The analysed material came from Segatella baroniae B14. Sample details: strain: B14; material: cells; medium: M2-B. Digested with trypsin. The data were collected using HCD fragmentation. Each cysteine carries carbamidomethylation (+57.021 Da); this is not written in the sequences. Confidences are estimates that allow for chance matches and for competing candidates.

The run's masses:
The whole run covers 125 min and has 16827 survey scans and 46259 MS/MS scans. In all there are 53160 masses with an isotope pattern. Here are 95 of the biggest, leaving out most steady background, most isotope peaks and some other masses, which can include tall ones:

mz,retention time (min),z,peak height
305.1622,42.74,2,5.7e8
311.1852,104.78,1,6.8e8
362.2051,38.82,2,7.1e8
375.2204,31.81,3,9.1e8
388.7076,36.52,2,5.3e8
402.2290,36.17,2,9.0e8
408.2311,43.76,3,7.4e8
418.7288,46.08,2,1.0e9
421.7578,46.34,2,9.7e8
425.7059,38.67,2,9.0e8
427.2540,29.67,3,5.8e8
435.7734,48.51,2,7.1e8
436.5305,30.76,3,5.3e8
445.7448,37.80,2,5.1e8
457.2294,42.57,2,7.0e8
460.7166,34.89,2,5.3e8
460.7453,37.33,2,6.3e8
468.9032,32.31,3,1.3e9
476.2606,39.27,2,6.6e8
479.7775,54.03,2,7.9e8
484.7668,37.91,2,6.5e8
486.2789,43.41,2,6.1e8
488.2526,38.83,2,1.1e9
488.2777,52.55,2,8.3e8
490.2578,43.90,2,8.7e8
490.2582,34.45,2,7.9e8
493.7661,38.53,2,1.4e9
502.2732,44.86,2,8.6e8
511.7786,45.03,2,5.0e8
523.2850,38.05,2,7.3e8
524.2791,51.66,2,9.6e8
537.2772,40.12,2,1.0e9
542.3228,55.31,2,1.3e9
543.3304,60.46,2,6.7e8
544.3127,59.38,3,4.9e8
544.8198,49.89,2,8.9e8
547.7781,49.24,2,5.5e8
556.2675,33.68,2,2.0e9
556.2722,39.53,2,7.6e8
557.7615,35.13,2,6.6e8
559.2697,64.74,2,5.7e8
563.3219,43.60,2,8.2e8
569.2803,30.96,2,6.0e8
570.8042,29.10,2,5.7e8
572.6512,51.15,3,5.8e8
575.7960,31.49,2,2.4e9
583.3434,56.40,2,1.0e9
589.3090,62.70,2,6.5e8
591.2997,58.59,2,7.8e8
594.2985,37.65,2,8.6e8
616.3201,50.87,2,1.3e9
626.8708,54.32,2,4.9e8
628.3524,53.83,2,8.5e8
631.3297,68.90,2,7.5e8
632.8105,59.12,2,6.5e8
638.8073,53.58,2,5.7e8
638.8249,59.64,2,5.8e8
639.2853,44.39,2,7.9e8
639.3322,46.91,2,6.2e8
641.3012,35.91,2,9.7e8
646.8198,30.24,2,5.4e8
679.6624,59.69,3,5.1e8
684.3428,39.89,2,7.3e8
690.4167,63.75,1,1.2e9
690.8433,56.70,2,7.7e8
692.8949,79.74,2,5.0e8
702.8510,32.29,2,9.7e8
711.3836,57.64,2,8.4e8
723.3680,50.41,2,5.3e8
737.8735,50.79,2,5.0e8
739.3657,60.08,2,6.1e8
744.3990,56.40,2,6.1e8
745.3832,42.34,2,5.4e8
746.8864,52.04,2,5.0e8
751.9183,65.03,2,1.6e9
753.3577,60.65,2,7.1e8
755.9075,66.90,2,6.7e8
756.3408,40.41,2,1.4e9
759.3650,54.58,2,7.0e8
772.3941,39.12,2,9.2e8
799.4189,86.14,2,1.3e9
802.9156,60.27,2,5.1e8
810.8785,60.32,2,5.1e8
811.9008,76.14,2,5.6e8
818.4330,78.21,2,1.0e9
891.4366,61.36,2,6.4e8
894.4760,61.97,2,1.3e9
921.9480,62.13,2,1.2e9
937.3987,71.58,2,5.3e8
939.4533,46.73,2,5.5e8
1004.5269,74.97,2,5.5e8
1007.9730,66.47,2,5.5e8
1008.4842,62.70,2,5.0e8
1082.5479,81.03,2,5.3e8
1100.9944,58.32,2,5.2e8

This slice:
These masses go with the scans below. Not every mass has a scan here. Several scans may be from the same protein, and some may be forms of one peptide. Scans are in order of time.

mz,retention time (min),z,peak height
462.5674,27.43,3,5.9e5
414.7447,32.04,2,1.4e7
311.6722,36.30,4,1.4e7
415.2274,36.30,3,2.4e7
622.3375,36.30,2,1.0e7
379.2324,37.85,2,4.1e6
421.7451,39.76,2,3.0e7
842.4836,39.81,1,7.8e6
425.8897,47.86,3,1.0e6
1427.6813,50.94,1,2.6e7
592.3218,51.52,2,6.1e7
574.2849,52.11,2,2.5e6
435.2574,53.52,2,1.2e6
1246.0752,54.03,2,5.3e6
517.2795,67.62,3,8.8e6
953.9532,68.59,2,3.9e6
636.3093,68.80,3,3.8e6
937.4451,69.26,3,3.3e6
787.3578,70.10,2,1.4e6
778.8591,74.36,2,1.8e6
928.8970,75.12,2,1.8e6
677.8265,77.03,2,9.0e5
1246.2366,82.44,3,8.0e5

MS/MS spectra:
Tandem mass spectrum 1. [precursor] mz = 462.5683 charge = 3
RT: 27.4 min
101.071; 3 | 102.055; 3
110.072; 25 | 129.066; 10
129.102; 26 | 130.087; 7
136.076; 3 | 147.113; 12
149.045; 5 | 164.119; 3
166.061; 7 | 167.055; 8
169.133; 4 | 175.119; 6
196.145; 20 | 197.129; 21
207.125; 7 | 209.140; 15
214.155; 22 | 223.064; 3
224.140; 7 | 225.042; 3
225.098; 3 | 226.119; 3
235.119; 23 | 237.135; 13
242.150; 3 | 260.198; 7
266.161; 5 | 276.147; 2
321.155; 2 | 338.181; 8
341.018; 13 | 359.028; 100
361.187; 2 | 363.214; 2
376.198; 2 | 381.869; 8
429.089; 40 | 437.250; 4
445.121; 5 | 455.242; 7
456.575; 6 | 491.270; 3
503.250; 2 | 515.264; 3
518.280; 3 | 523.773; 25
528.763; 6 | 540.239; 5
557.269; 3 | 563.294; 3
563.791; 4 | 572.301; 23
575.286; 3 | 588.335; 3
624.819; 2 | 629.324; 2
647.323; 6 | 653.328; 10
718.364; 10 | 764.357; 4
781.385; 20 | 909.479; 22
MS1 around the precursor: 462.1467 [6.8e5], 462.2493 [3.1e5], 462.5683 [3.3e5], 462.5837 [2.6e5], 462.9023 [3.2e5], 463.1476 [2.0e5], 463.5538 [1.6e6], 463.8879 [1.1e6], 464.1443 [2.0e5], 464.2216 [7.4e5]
Candidate: HVTSDKAEEELK
Posterior probability: 99%
Explained peaks: 147.113 (y1) | 260.198 (y2) | 518.280 (y4) | 647.323 (y5) | 718.364 (y6) | 575.286 (y10++) | 624.819 (y11++) | 237.135 (b2) | 338.181 (b3) | 540.239 (b5) | 129.102 (y1-H2O) | 130.087 (y1-NH3) | 629.324 (y5-H2O) | 361.187 (b7-H2O++) | 209.140 (a2) | 102.055 (Imm-E) | 110.072 (Imm-H)
Further peaks fit a co-eluting peptide: QIPHKQESVYR, charge 3, m/z 462.25; its peaks: 175.119 (y1) | 242.150 (b2) | 437.250 (y3) | 653.328 (y5) | 781.385 (y6) | 909.479 (y7)

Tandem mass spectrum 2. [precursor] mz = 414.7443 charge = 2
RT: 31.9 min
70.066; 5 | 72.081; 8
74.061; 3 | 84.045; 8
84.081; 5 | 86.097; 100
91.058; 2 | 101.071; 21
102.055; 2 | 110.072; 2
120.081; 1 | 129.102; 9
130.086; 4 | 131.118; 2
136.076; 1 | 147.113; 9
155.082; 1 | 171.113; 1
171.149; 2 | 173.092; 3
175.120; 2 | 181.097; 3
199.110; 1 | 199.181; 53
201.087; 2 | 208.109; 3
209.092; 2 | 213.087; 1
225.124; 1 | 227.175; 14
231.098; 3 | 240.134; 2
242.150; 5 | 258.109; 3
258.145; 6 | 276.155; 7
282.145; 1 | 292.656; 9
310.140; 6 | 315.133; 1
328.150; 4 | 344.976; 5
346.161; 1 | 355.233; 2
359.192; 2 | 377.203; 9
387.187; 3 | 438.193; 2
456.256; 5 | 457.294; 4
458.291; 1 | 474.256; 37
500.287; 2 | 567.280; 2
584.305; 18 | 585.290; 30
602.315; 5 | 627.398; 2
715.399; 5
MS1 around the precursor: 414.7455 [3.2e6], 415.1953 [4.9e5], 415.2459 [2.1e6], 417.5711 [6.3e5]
Candidate: LLQPTEK
Posterior probability: 99%
Explained peaks: 147.113 (y1) | 276.155 (y2) | 377.203 (y3) | 474.256 (y4) | 602.315 (y5) | 715.399 (y6) | 227.175 (b2) | 355.233 (b3) | 129.102 (y1-H2O) | 130.086 (y1-NH3) | 258.145 (y2-H2O) | 359.192 (y3-H2O) | 584.305 (y5-H2O) | 585.290 (y5-NH3) | 292.656 (y5-H2O++) | 199.181 (a2) | 213.087 (TE-H2O internal) | 231.098 (TE internal) | 242.150 (LQ internal) | 310.140 (PTE-H2O internal) | 328.150 (PTE internal) | 70.066 (Imm-P) | 74.061 (Imm-T) | 84.045 (Imm-E-H2O) | 84.081 (Imm-K-NH3) | 86.097 (Imm-L/I) | 101.071 (Imm-Q) | 102.055 (Imm-E)

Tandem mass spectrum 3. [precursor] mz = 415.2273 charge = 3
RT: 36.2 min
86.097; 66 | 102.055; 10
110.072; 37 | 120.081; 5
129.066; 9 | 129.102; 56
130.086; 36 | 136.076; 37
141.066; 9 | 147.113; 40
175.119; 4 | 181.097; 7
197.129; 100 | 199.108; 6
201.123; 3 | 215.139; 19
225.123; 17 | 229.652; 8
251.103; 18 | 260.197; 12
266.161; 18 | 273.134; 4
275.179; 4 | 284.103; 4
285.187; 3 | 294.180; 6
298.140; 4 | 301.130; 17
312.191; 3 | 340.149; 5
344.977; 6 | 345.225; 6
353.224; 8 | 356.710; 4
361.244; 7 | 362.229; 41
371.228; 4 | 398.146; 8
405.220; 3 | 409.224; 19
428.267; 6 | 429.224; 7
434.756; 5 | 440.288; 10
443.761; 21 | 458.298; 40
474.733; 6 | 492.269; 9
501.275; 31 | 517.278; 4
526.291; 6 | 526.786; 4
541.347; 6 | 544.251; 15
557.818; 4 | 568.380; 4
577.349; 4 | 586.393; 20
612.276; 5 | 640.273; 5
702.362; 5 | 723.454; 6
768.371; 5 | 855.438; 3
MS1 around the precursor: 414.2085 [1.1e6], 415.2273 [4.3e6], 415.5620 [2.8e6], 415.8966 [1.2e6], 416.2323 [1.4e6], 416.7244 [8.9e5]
Candidate: ELDYHKPTIK
Posterior probability: 99%
Explained peaks: 147.113 (y1) | 260.197 (y2) | 361.244 (y3) | 458.298 (y4) | 229.652 (y4++) | 586.393 (y5) | 723.454 (y6) | 362.229 (y6++) | 443.761 (y7++) | 501.275 (y8++) | 557.818 (y9++) | 129.102 (y1-H2O) | 130.086 (y1-NH3) | 440.288 (y4-H2O) | 568.380 (y5-H2O) | 285.187 (y5-NH3++) | 353.224 (y6-H2O++) | 434.756 (y7-H2O++) | 492.269 (y8-H2O++) | 225.123 (b2-H2O) | 340.149 (b3-H2O) | 640.273 (b5-H2O) | 768.371 (b6-H2O) | 102.055 (a1) | 215.139 (a2) | 409.224 (p-H2O+++) | 181.097 (PT-H2O internal) | 199.108 (PT internal) | 266.161 (HK internal) | 273.134 (YH-CO internal) | 294.180 (PTI-H2O internal) | 301.130 (YH internal) | 312.191 (PTI internal) | 429.224 (YHK internal) | 544.251 (DYHK internal) | 86.097 (Imm-L/I) | 110.072 (Imm-H) | 136.076 (Imm-Y)

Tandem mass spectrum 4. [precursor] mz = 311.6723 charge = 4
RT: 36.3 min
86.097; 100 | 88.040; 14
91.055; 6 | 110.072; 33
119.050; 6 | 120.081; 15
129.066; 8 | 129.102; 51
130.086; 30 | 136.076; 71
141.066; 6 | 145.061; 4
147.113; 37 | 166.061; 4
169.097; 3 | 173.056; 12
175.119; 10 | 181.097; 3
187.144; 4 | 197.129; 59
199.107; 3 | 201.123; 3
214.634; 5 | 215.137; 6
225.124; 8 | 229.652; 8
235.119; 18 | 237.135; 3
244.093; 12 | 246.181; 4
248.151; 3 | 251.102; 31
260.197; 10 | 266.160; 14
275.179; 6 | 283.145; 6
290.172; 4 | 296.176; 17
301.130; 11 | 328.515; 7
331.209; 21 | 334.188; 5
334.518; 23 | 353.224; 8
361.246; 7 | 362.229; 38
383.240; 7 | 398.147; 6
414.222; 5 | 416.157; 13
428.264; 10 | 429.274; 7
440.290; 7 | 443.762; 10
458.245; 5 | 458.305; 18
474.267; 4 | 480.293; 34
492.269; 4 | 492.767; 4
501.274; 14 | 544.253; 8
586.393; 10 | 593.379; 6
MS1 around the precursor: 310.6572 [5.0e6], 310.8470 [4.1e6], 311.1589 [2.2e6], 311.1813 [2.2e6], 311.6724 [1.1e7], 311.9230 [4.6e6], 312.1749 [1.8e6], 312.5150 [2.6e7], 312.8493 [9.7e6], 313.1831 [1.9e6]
The same neutral mass as scan 3, in a different charge state and at about the same time. Shared peaks include scan 3's y1, y2, y3, y4++, y5, y6++, y7++ and y8++.
Candidate: ELDYHKPTIK
Posterior probability: 99%
Explained peaks: 147.113 (y1) | 260.197 (y2) | 361.246 (y3) | 229.652 (y4++) | 586.393 (y5) | 362.229 (y6++) | 443.762 (y7++) | 296.176 (y7+++) | 501.274 (y8++) | 334.518 (y8+++) | 129.102 (y1-H2O) | 130.086 (y1-NH3) | 440.290 (y4-H2O) | 353.224 (y6-H2O++) | 492.269 (y8-H2O++) | 225.124 (b2-H2O) | 215.137 (a2) | 181.097 (PT-H2O internal) | 199.107 (PT internal) | 266.160 (HK internal) | 301.130 (YH internal) | 416.157 (DYH internal) | 544.253 (DYHK internal) | 86.097 (Imm-L/I) | 88.040 (Imm-D) | 110.072 (Imm-H) | 136.076 (Imm-Y) | 492.767 (y8-H2O++ isotope)

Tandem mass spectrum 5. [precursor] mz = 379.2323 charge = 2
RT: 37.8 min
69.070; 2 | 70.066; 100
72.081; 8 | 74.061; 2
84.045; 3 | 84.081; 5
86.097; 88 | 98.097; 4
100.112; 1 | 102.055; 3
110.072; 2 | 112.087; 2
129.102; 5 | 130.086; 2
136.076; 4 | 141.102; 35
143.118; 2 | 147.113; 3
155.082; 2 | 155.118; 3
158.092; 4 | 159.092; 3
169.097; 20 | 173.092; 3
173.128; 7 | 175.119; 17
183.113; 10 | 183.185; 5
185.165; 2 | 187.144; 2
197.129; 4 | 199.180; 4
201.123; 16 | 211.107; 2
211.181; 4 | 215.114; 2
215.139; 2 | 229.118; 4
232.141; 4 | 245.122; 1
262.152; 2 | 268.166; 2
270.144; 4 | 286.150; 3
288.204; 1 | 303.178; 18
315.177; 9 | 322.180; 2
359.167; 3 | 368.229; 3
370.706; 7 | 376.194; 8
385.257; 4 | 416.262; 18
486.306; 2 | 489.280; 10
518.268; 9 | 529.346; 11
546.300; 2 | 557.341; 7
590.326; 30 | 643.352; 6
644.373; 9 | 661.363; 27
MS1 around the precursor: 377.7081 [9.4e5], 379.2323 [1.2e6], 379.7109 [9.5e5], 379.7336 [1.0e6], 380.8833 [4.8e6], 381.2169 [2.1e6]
Candidate: LSATPLR
Posterior probability: 95%
Explained peaks: 175.119 (y1) | 288.204 (y2) | 385.257 (y3) | 486.306 (y4) | 557.341 (y5) | 644.373 (y6) | 201.123 (b2) | 158.092 (y1-NH3) | 368.229 (y3-NH3) | 183.113 (b2-H2O) | 173.128 (a2) | 155.082 (AT-H2O internal) | 173.092 (AT internal) | 270.144 (ATP internal) | 70.066 (Imm-P) | 74.061 (Imm-T) | 86.097 (Imm-L/I) | 112.087 (Imm-R-NH3)

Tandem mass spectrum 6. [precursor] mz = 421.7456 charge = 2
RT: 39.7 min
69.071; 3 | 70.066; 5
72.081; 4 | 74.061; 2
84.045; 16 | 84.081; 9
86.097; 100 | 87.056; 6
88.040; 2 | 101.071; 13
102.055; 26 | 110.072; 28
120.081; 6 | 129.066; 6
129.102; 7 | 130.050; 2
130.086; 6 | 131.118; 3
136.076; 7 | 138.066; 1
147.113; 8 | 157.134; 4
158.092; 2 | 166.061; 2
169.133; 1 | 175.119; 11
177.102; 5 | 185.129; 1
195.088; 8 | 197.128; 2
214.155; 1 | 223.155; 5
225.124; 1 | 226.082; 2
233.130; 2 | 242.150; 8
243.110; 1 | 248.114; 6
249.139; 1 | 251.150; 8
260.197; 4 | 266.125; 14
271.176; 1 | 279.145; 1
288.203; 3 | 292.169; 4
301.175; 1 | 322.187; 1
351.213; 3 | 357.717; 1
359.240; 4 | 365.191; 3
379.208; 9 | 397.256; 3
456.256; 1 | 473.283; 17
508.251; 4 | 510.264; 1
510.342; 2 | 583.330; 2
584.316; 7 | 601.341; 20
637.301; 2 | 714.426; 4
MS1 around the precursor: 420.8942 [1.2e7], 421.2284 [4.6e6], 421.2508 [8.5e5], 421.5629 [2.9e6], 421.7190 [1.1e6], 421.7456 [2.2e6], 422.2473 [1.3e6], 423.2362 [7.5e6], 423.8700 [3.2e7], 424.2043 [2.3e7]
Candidate: GAIQNALR
Posterior probability: 99%
Explained peaks: 175.119 (y1) | 288.203 (y2) | 359.240 (y3) | 473.283 (y4) | 601.341 (y5) | 301.175 (y5++) | 714.426 (y6) | 357.717 (y6++) | 129.066 (b2) | 242.150 (b3) | 158.092 (y1-NH3) | 271.176 (y2-NH3) | 456.256 (y4-NH3) | 584.316 (y5-NH3) | 101.071 (a2) | 214.155 (a3) | 157.134 (AI-CO internal) | 185.129 (AI internal) | 243.110 (QN internal) | 84.045 (Imm-Q-NH3) | 86.097 (Imm-L/I) | 87.056 (Imm-N)
Further peaks fit a co-eluting peptide: HGALEENIHIK, charge 3, m/z 420.89; its peaks: 147.113 (y1) | 195.088 (b2) | 260.197 (y2) | 266.125 (b3) | 379.208 (b4) | 397.256 (y3) | 508.251 (b5) | 510.342 (y4)

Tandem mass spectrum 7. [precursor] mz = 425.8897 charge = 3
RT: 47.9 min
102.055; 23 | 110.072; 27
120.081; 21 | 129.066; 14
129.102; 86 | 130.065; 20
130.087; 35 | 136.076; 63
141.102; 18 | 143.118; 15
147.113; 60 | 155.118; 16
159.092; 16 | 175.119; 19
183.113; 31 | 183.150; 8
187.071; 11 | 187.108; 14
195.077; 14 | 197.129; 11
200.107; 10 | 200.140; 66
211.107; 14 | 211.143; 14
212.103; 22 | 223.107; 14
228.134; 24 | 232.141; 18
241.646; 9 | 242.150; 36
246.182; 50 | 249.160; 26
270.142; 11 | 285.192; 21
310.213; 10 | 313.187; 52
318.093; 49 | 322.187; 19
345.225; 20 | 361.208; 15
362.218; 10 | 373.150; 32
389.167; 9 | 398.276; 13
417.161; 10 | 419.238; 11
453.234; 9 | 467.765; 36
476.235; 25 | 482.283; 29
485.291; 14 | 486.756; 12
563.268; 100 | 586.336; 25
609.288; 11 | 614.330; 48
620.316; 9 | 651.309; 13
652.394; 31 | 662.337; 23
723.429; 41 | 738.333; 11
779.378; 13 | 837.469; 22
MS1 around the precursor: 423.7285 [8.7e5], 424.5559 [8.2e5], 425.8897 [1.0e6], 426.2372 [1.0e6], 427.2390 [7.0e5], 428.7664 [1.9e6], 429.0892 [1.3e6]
Candidate: KIWGEVSDDVK
Posterior probability: 99%
Explained peaks: 147.113 (y1) | 246.182 (y2) | 361.208 (y3) | 476.235 (y4) | 563.268 (y5) | 662.337 (y6) | 485.291 (b4) | 614.330 (b5) | 129.102 (y1-H2O) | 130.087 (y1-NH3) | 586.336 (a5) | 318.093 (SDD internal) | 373.150 (WGE internal) | 417.161 (VSDD internal) | 102.055 (Imm-E) | 159.092 (Imm-W)

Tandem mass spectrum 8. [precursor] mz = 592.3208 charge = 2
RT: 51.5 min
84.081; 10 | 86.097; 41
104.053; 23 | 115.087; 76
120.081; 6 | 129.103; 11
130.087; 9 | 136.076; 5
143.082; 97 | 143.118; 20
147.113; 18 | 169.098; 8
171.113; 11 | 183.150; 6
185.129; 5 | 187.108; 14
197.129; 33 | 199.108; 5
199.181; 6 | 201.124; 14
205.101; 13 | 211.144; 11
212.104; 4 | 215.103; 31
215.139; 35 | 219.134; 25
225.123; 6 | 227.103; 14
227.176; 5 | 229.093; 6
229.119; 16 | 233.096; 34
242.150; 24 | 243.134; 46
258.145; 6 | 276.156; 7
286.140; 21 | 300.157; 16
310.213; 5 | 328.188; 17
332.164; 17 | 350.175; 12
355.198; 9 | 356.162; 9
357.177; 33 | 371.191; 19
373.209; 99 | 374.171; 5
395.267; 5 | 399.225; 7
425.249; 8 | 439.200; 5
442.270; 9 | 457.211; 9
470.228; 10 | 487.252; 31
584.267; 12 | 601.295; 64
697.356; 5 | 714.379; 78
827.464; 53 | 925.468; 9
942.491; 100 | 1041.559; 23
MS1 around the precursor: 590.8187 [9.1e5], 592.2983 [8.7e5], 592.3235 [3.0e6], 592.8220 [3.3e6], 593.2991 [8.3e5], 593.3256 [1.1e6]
Candidate: AAVDLLNNPEK
Posterior probability: 99%
Explained peaks: 147.113 (y1) | 276.156 (y2) | 373.209 (y3) | 487.252 (y4) | 601.295 (y5) | 714.379 (y6) | 827.464 (y7) | 942.491 (y8) | 1041.559 (y9) | 143.082 (b2) | 242.150 (b3) | 357.177 (b4) | 129.103 (y1-H2O) | 130.087 (y1-NH3) | 258.145 (y2-H2O) | 355.198 (y3-H2O) | 470.228 (y4-NH3) | 584.267 (y5-NH3) | 697.356 (y6-NH3) | 925.468 (y8-NH3) | 115.087 (a2) | 143.118 (AV-CO internal) | 171.113 (AV internal) | 187.108 (VD-CO internal) | 199.108 (PE-CO internal) | 199.181 (LL-CO internal) | 201.124 (DL-CO internal) | 212.104 (NP internal) | 215.103 (VD internal) | 227.103 (PE internal) | 227.176 (LL internal) | 229.093 (NN internal) | 229.119 (DL internal) | 286.140 (AVD internal) | 328.188 (VDL internal) | 399.225 (AVDL internal) | 84.081 (Imm-K-NH3) | 86.097 (Imm-L/I)

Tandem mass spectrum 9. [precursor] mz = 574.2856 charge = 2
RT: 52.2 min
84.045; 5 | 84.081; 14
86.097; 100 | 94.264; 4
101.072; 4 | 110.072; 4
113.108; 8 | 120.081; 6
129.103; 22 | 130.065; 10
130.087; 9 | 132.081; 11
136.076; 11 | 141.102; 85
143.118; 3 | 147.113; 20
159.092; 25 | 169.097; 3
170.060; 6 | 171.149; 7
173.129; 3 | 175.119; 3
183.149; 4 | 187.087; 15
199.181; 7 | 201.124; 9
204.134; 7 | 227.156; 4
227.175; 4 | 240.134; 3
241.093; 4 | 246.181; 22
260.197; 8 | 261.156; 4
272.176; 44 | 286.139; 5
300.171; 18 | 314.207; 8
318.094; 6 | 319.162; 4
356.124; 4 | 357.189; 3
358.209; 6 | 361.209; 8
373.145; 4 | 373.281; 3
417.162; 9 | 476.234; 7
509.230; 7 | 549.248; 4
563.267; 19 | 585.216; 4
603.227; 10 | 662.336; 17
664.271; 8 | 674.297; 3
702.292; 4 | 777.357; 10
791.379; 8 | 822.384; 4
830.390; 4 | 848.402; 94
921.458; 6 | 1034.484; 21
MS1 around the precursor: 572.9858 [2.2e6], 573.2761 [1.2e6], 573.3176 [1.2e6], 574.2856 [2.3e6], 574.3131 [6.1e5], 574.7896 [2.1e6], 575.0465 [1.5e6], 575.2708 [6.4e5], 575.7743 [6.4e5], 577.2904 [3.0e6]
Against scan 7, this peptide measures about 128.09 Da lighter. Recurring here: scan 7's y1, y2, y3, y4, y5 and y6.
Candidate: IWGEVSDDVK
Posterior probability: 99%
Explained peaks: 147.113 (y1) | 246.181 (y2) | 361.209 (y3) | 476.234 (y4) | 563.267 (y5) | 662.336 (y6) | 791.379 (y7) | 848.402 (y8) | 1034.484 (y9) | 300.171 (b2) | 357.189 (b3) | 129.103 (y1-H2O) | 130.087 (y1-NH3) | 830.390 (y8-H2O) | 509.230 (y9-NH3++) | 272.176 (a2) | 286.139 (GEV internal) | 318.094 (SDD internal) | 417.162 (VSDD internal) | 84.045 (Imm-E-H2O) | 84.081 (Imm-K-NH3) | 86.097 (Imm-L/I) | 159.092 (Imm-W)

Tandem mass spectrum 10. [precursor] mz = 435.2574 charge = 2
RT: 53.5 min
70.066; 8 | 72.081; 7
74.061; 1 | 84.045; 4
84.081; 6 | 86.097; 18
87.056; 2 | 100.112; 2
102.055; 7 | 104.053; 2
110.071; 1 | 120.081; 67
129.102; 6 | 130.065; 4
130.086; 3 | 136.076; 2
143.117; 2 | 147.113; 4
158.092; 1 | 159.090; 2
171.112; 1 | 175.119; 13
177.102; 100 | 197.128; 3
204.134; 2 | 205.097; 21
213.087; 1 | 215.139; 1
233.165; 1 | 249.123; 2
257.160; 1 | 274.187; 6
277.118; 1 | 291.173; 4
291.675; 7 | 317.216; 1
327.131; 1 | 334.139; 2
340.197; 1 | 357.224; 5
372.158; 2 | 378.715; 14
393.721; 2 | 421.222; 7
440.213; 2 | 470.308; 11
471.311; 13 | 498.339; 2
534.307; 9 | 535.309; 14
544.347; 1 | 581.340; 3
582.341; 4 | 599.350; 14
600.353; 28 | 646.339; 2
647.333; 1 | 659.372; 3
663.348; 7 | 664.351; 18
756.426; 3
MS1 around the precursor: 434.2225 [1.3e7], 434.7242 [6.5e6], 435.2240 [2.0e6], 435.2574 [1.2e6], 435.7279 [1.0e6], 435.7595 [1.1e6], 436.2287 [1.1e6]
Candidate: LPDNLLGK
Posterior probability: 90%
Explained peaks: 147.113 (y1) | 204.134 (y2) | 317.216 (y3) | 544.347 (y5) | 659.372 (y6) | 756.426 (y7) | 378.715 (y7++) | 440.213 (b4) | 129.102 (y1-H2O) | 130.086 (y1-NH3) | 70.066 (Imm-P) | 84.081 (Imm-K-NH3) | 86.097 (Imm-L/I) | 87.056 (Imm-N)
Further peaks fit a co-eluting peptide: GFEIM[Oxidation]VR, charge 2, m/z 434.22; its peaks: 175.119 (y1) | 205.097 (b2) | 274.187 (y2) | 334.139 (b3) | 421.222 (y3) | 534.307 (y4) | 663.348 (y5)

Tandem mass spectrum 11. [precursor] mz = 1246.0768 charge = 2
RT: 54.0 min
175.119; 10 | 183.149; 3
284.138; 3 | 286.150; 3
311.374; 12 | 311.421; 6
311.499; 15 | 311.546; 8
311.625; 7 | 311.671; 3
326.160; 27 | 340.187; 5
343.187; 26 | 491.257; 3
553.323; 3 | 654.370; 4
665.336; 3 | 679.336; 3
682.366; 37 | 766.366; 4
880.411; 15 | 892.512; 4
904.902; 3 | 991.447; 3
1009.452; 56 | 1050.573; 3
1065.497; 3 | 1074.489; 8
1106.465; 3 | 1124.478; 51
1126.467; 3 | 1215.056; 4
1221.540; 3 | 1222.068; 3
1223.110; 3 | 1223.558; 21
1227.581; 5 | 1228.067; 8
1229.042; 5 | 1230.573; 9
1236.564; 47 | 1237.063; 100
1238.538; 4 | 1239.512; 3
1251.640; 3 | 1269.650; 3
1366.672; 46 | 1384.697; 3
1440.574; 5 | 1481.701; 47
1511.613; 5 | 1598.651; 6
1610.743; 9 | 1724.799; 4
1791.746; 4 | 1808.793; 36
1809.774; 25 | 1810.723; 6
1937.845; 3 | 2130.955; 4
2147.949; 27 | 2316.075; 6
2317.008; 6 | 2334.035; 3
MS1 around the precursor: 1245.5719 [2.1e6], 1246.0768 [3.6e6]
Candidate: no reliable match

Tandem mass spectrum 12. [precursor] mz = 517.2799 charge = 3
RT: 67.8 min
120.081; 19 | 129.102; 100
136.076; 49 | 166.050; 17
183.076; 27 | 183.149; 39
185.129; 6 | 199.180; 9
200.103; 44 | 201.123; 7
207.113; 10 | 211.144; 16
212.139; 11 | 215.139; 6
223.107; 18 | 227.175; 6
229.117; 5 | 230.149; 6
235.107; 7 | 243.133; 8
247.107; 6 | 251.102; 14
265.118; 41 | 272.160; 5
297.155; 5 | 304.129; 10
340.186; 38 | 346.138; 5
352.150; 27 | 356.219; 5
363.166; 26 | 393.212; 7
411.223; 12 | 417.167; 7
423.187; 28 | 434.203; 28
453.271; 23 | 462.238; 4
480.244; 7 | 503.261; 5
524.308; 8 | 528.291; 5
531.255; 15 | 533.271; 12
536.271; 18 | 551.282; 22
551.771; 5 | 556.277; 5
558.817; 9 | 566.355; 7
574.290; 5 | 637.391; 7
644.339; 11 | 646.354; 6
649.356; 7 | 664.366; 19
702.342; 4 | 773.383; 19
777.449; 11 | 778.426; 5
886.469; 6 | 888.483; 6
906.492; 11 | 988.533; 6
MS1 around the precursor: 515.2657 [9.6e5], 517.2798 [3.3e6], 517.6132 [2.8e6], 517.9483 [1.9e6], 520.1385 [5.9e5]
Candidate: unidentified

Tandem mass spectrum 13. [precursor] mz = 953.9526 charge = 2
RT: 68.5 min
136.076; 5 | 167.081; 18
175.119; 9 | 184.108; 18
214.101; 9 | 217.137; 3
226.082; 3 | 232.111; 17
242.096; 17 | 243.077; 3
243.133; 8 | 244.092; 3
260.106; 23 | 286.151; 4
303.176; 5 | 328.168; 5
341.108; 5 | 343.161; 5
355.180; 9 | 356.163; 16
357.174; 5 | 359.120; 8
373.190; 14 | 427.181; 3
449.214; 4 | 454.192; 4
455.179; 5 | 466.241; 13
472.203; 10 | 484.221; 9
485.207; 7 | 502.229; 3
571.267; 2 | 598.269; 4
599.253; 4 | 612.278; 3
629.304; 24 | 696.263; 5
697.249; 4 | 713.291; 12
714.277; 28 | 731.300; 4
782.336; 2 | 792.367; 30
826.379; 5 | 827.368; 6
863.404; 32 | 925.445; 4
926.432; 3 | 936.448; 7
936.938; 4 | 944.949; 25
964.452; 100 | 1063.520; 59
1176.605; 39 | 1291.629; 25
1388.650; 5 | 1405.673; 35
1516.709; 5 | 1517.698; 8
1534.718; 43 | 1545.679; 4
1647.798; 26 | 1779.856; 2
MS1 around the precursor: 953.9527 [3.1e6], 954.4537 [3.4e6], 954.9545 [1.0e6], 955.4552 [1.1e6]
Candidate: QMIENDLVTAYYYQR
Posterior probability: 99%
Explained peaks: 175.119 (y1) | 303.176 (y2) | 466.241 (y3) | 629.304 (y4) | 792.367 (y5) | 863.404 (y6) | 964.452 (y7) | 1063.520 (y8) | 1176.605 (y9) | 1291.629 (y10) | 1405.673 (y11) | 1534.718 (y12) | 1647.798 (y13) | 260.106 (b2) | 373.190 (b3) | 502.229 (b4) | 731.300 (b6) | 286.151 (y2-NH3) | 449.214 (y3-NH3) | 612.278 (y4-NH3) | 1388.650 (y11-NH3) | 1516.709 (y12-H2O) | 1517.698 (y12-NH3) | 242.096 (b2-H2O) | 243.077 (b2-NH3) | 355.180 (b3-H2O) | 356.163 (b3-NH3) | 484.221 (b4-H2O) | 485.207 (b4-NH3) | 598.269 (b5-H2O) | 599.253 (b5-NH3) | 713.291 (b6-H2O) | 714.277 (b6-NH3) | 826.379 (b7-H2O) | 925.445 (b8-H2O) | 926.432 (b8-NH3) | 232.111 (a2) | 944.949 (p-H2O++) | 226.082 (EN-H2O internal) | 243.133 (IE internal) | 244.092 (EN internal) | 341.108 (END-H2O internal) | 343.161 (NDL internal) | 357.174 (IEN internal) | 359.120 (END internal) | 472.203 (IEND internal) | 136.076 (Imm-Y)

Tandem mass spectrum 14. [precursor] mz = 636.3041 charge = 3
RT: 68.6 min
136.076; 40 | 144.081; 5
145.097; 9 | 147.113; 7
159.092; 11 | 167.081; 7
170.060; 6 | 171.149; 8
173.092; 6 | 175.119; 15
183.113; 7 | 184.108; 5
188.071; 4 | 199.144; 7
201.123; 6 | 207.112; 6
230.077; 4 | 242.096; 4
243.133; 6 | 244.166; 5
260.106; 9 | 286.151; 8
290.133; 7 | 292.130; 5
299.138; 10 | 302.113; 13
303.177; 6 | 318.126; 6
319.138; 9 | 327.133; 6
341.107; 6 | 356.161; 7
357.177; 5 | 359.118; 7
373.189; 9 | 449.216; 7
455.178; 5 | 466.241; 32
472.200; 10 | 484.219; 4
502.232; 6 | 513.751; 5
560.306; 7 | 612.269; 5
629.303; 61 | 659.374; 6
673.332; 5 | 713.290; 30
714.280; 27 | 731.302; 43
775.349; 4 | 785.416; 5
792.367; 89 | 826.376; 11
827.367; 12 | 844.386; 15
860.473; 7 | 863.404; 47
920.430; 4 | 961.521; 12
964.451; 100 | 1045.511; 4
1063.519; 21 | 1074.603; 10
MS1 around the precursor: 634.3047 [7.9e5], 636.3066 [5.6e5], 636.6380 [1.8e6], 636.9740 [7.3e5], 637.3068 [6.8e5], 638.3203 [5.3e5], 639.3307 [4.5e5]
Same neutral mass as scan 13, in a different charge state and at about the same time. Shared peaks include scan 13's y1, y2, y3, y4, y5, y6, y7 and y8.
Candidate: QMIENDLVTAYYYQR
Posterior probability: 99%
Explained peaks: 175.119 (y1) | 303.177 (y2) | 466.241 (y3) | 629.303 (y4) | 792.367 (y5) | 863.404 (y6) | 964.451 (y7) | 1063.519 (y8) | 260.106 (b2) | 373.189 (b3) | 502.232 (b4) | 731.302 (b6) | 844.386 (b7) | 286.151 (y2-NH3) | 449.216 (y3-NH3) | 1045.511 (y8-H2O) | 242.096 (b2-H2O) | 356.161 (b3-NH3) | 484.219 (b4-H2O) | 713.290 (b6-H2O) | 714.280 (b6-NH3) | 826.376 (b7-H2O) | 827.367 (b7-NH3) | 145.097 (TA-CO internal) | 173.092 (TA internal) | 183.113 (VT-H2O internal) | 201.123 (VT internal) | 230.077 (ND internal) | 243.133 (IE internal) | 292.130 (YQ internal) | 299.138 (YY-CO internal) | 327.133 (YY internal) | 341.107 (END-H2O internal) | 357.177 (IEN internal) | 359.118 (END internal) | 472.200 (IEND internal) | 136.076 (Imm-Y)

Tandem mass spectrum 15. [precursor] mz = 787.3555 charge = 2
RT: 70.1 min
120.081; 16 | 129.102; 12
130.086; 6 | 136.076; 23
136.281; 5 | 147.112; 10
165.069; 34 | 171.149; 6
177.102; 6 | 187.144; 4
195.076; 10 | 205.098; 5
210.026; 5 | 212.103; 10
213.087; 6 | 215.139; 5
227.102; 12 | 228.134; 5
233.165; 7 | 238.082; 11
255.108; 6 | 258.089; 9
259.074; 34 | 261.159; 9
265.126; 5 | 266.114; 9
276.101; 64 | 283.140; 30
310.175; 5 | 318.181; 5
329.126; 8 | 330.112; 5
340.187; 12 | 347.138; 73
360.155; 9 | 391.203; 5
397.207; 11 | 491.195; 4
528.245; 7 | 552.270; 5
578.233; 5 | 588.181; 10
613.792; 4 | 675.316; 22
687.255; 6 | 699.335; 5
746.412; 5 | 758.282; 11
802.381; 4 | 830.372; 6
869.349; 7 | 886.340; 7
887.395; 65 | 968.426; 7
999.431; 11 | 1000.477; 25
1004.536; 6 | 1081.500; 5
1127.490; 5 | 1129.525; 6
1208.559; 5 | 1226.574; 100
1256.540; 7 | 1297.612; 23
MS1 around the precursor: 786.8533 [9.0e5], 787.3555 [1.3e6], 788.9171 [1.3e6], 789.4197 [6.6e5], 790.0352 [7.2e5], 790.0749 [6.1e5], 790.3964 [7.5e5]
Candidate: M[Oxidation]QAPELPDFMSYK as its M+1 isotope
Posterior probability: 99%
Explained peaks: 147.112 (y1) | 310.175 (y2) | 397.207 (y3) | 528.245 (y4) | 675.316 (y5) | 887.395 (y7) | 1000.477 (y8) | 1129.525 (y9) | 1226.574 (y10) | 613.792 (y10++) | 1297.612 (y11) | 276.101 (b2) | 347.138 (b3) | 129.102 (y1-H2O) | 130.086 (y1-NH3) | 1208.559 (y10-H2O) | 212.103 (b2-CH4SO) | 258.089 (b2-H2O) | 259.074 (b2-NH3) | 283.140 (b3-CH4SO) | 329.126 (b3-H2O) | 330.112 (b3-NH3) | 213.087 (PD internal) | 227.102 (PE internal) | 340.187 (PEL internal) | 360.155 (PDF internal) | 491.195 (PDFM internal) | 552.270 (PELPD internal) | 699.335 (PELPDF internal) | 120.081 (Imm-F) | 136.076 (Imm-Y)

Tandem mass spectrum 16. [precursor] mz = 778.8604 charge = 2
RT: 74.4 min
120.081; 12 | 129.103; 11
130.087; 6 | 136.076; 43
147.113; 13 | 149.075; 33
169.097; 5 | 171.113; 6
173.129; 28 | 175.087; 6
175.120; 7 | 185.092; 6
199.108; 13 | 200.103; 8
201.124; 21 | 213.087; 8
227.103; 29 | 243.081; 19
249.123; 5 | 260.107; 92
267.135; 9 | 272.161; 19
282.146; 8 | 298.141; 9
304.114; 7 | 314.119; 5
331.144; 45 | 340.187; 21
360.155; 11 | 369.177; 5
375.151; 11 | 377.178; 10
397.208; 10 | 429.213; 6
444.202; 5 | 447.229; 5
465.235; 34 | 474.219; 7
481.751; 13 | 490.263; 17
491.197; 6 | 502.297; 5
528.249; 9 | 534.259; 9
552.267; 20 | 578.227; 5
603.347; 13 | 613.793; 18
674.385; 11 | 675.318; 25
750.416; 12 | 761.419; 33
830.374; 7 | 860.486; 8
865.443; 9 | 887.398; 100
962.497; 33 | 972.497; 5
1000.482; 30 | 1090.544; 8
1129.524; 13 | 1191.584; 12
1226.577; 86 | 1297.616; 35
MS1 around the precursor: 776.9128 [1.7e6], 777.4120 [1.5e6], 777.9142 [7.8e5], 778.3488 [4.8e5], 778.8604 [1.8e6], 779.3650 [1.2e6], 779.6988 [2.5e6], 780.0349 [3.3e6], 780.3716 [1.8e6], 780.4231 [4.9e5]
Candidate: MQAPELPDFMSYK
Posterior probability: 99%
Explained peaks: 147.113 (y1) | 397.208 (y3) | 528.249 (y4) | 675.318 (y5) | 887.398 (y7) | 444.202 (y7++) | 1000.482 (y8) | 1129.524 (y9) | 1226.577 (y10) | 613.793 (y10++) | 1297.616 (y11) | 260.107 (b2) | 331.144 (b3) | 129.103 (y1-H2O) | 130.087 (y1-NH3) | 243.081 (b2-NH3) | 314.119 (b3-NH3) | 169.097 (AP internal) | 185.092 (PD-CO internal) | 199.108 (PE-CO internal) | 200.103 (QA internal) | 213.087 (PD internal) | 227.103 (PE internal) | 298.141 (APE internal) | 340.187 (PEL internal) | 360.155 (PDF internal) | 491.197 (PDFM internal) | 552.267 (PELPD internal) | 578.227 (PDFMS internal) | 120.081 (Imm-F) | 136.076 (Imm-Y)

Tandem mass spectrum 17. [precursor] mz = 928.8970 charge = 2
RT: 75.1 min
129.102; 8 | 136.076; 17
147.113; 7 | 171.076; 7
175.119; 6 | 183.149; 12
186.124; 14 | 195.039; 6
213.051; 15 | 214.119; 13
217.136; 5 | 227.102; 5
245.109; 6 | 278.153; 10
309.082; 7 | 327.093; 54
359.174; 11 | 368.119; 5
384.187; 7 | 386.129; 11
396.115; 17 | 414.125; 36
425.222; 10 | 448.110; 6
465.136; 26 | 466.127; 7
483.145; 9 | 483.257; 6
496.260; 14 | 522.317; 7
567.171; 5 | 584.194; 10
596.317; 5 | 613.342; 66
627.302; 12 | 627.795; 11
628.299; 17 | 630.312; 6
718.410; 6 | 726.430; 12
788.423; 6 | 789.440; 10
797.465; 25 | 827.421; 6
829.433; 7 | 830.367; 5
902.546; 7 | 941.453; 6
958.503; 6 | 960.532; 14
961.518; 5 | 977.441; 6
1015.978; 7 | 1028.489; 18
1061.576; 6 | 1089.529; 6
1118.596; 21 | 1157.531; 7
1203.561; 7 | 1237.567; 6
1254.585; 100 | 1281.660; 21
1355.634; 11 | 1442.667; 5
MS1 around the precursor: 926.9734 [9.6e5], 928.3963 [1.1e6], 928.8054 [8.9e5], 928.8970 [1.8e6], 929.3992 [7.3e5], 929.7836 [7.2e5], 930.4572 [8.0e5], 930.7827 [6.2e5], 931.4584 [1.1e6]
Candidate: unknown

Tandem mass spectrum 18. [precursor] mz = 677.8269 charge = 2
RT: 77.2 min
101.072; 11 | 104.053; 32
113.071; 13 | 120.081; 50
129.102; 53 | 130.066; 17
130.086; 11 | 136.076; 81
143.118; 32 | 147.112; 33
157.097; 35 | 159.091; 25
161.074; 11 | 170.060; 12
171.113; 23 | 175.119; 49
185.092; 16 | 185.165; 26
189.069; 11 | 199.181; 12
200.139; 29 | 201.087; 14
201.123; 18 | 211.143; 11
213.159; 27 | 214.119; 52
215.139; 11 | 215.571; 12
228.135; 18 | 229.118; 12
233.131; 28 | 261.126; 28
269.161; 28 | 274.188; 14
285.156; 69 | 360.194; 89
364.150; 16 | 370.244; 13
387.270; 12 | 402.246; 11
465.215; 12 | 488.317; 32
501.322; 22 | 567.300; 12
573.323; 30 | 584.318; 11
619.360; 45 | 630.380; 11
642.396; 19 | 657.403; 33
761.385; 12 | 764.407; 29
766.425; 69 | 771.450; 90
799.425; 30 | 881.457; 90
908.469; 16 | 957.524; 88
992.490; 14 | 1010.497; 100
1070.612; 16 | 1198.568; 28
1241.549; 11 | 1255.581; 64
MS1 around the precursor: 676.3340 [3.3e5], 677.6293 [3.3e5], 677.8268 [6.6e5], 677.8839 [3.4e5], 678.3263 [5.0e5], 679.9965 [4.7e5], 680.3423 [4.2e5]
Candidate: VGGMEDFMTLVR
Posterior probability: 99%
Explained peaks: 175.119 (y1) | 274.188 (y2) | 387.270 (y3) | 488.317 (y4) | 619.360 (y5) | 766.425 (y6) | 881.457 (y7) | 1010.497 (y8) | 1198.568 (y10) | 1255.581 (y11) | 157.097 (b2) | 214.119 (b3) | 370.244 (y3-NH3) | 992.490 (y8-H2O) | 129.102 (a2) | 104.053 (Imm-M) | 120.081 (Imm-F)
Further peaks fit a co-eluting peptide: GINLWNGVVNLR, charge 2, m/z 677.88; its peaks: 171.113 (b2) | 285.156 (b3) | 402.246 (y3) | 584.318 (b5) | 657.403 (y6) | 771.450 (y7) | 957.524 (y8) | 1070.612 (y9)

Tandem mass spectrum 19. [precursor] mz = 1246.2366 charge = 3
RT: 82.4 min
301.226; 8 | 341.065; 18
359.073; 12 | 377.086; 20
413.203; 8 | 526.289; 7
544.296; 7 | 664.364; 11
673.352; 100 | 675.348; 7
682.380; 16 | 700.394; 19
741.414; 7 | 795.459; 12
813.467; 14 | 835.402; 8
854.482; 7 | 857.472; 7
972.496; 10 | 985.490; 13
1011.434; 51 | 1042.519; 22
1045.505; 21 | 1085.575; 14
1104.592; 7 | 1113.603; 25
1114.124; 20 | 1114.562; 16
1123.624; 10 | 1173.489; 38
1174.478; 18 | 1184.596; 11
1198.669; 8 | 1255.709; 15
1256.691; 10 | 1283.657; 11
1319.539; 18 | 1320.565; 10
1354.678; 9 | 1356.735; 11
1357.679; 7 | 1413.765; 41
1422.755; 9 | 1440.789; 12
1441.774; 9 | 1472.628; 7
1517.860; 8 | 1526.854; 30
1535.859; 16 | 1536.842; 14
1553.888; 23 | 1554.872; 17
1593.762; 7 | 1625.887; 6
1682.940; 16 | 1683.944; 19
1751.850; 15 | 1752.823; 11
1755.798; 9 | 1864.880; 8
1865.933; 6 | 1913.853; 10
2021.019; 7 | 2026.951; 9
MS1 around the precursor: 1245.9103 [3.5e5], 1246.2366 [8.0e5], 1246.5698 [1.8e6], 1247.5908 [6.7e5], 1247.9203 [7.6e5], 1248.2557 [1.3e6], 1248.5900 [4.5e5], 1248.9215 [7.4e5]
Candidate: not identified

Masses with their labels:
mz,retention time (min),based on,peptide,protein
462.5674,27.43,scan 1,HVTSDKAEEELK,argininosuccinate synthase (D8DU50)
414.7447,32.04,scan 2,LLQPTEK,Carboxy-processing protease (D8DXI2)
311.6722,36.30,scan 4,ELDYHKPTIK,Carboxy-processing protease (D8DXI2)
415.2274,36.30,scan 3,ELDYHKPTIK,Carboxy-processing protease (D8DXI2)
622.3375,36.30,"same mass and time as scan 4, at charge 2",ELDYHKPTIK,Carboxy-processing protease (D8DXI2)
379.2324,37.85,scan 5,LSATPLR,argininosuccinate synthase (D8DU50)
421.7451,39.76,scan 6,GAIQNALR,Carboxy-processing protease (D8DXI2)
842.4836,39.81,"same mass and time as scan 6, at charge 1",GAIQNALR,Carboxy-processing protease (D8DXI2)
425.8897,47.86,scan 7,KIWGEVSDDVK,Uncharacterized protein (D8DWJ1)
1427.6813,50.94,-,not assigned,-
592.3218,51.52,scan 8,AAVDLLNNPEK,Carboxy-processing protease (D8DXI2)
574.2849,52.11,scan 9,IWGEVSDDVK,Uncharacterized protein (D8DWJ1)
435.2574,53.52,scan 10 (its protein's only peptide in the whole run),LPDNLLGK,PfkB domain protein (D8DU69) (rests on one peptide)
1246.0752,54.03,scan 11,not assigned,-
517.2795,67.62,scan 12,not assigned,-
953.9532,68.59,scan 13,QMIENDLVTAYYYQR,Carboxy-processing protease (D8DXI2)
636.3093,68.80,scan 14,QMIENDLVTAYYYQR,Carboxy-processing protease (D8DXI2)
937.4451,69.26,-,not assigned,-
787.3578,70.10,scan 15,M[Oxidation]QAPELPDFMSYK as its M+1 isotope,Uncharacterized protein (D8DWJ1)
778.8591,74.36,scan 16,MQAPELPDFMSYK,Uncharacterized protein (D8DWJ1)
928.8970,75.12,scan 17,not assigned,-
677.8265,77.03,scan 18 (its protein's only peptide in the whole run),VGGMEDFMTLVR,Uncharacterized protein (D8DZQ4) (rests on one peptide)
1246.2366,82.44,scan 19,not assigned,-

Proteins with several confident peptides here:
- Scans 1 and 5: 2 peptides of argininosuccinate synthase (PBR_2321, D8DU50, Segatella baroniae). These scans cover residues 205-216 and 383-389 of its 400 residues.
- Scans 2, 3, 4, 6, 8, 13 and 14: 5 peptides of Carboxy-processing protease (PBR_0012, D8DXI2, Segatella baroniae). These scans cover residues 495-527, 534-544 and 548-554 of its 557 residues.
- Scans 7, 9, 15 and 16: 3 peptides of Uncharacterized protein (PBR_2024, D8DWJ1, Segatella baroniae). These scans cover residues 1-13 and 96-106 of its 138 residues.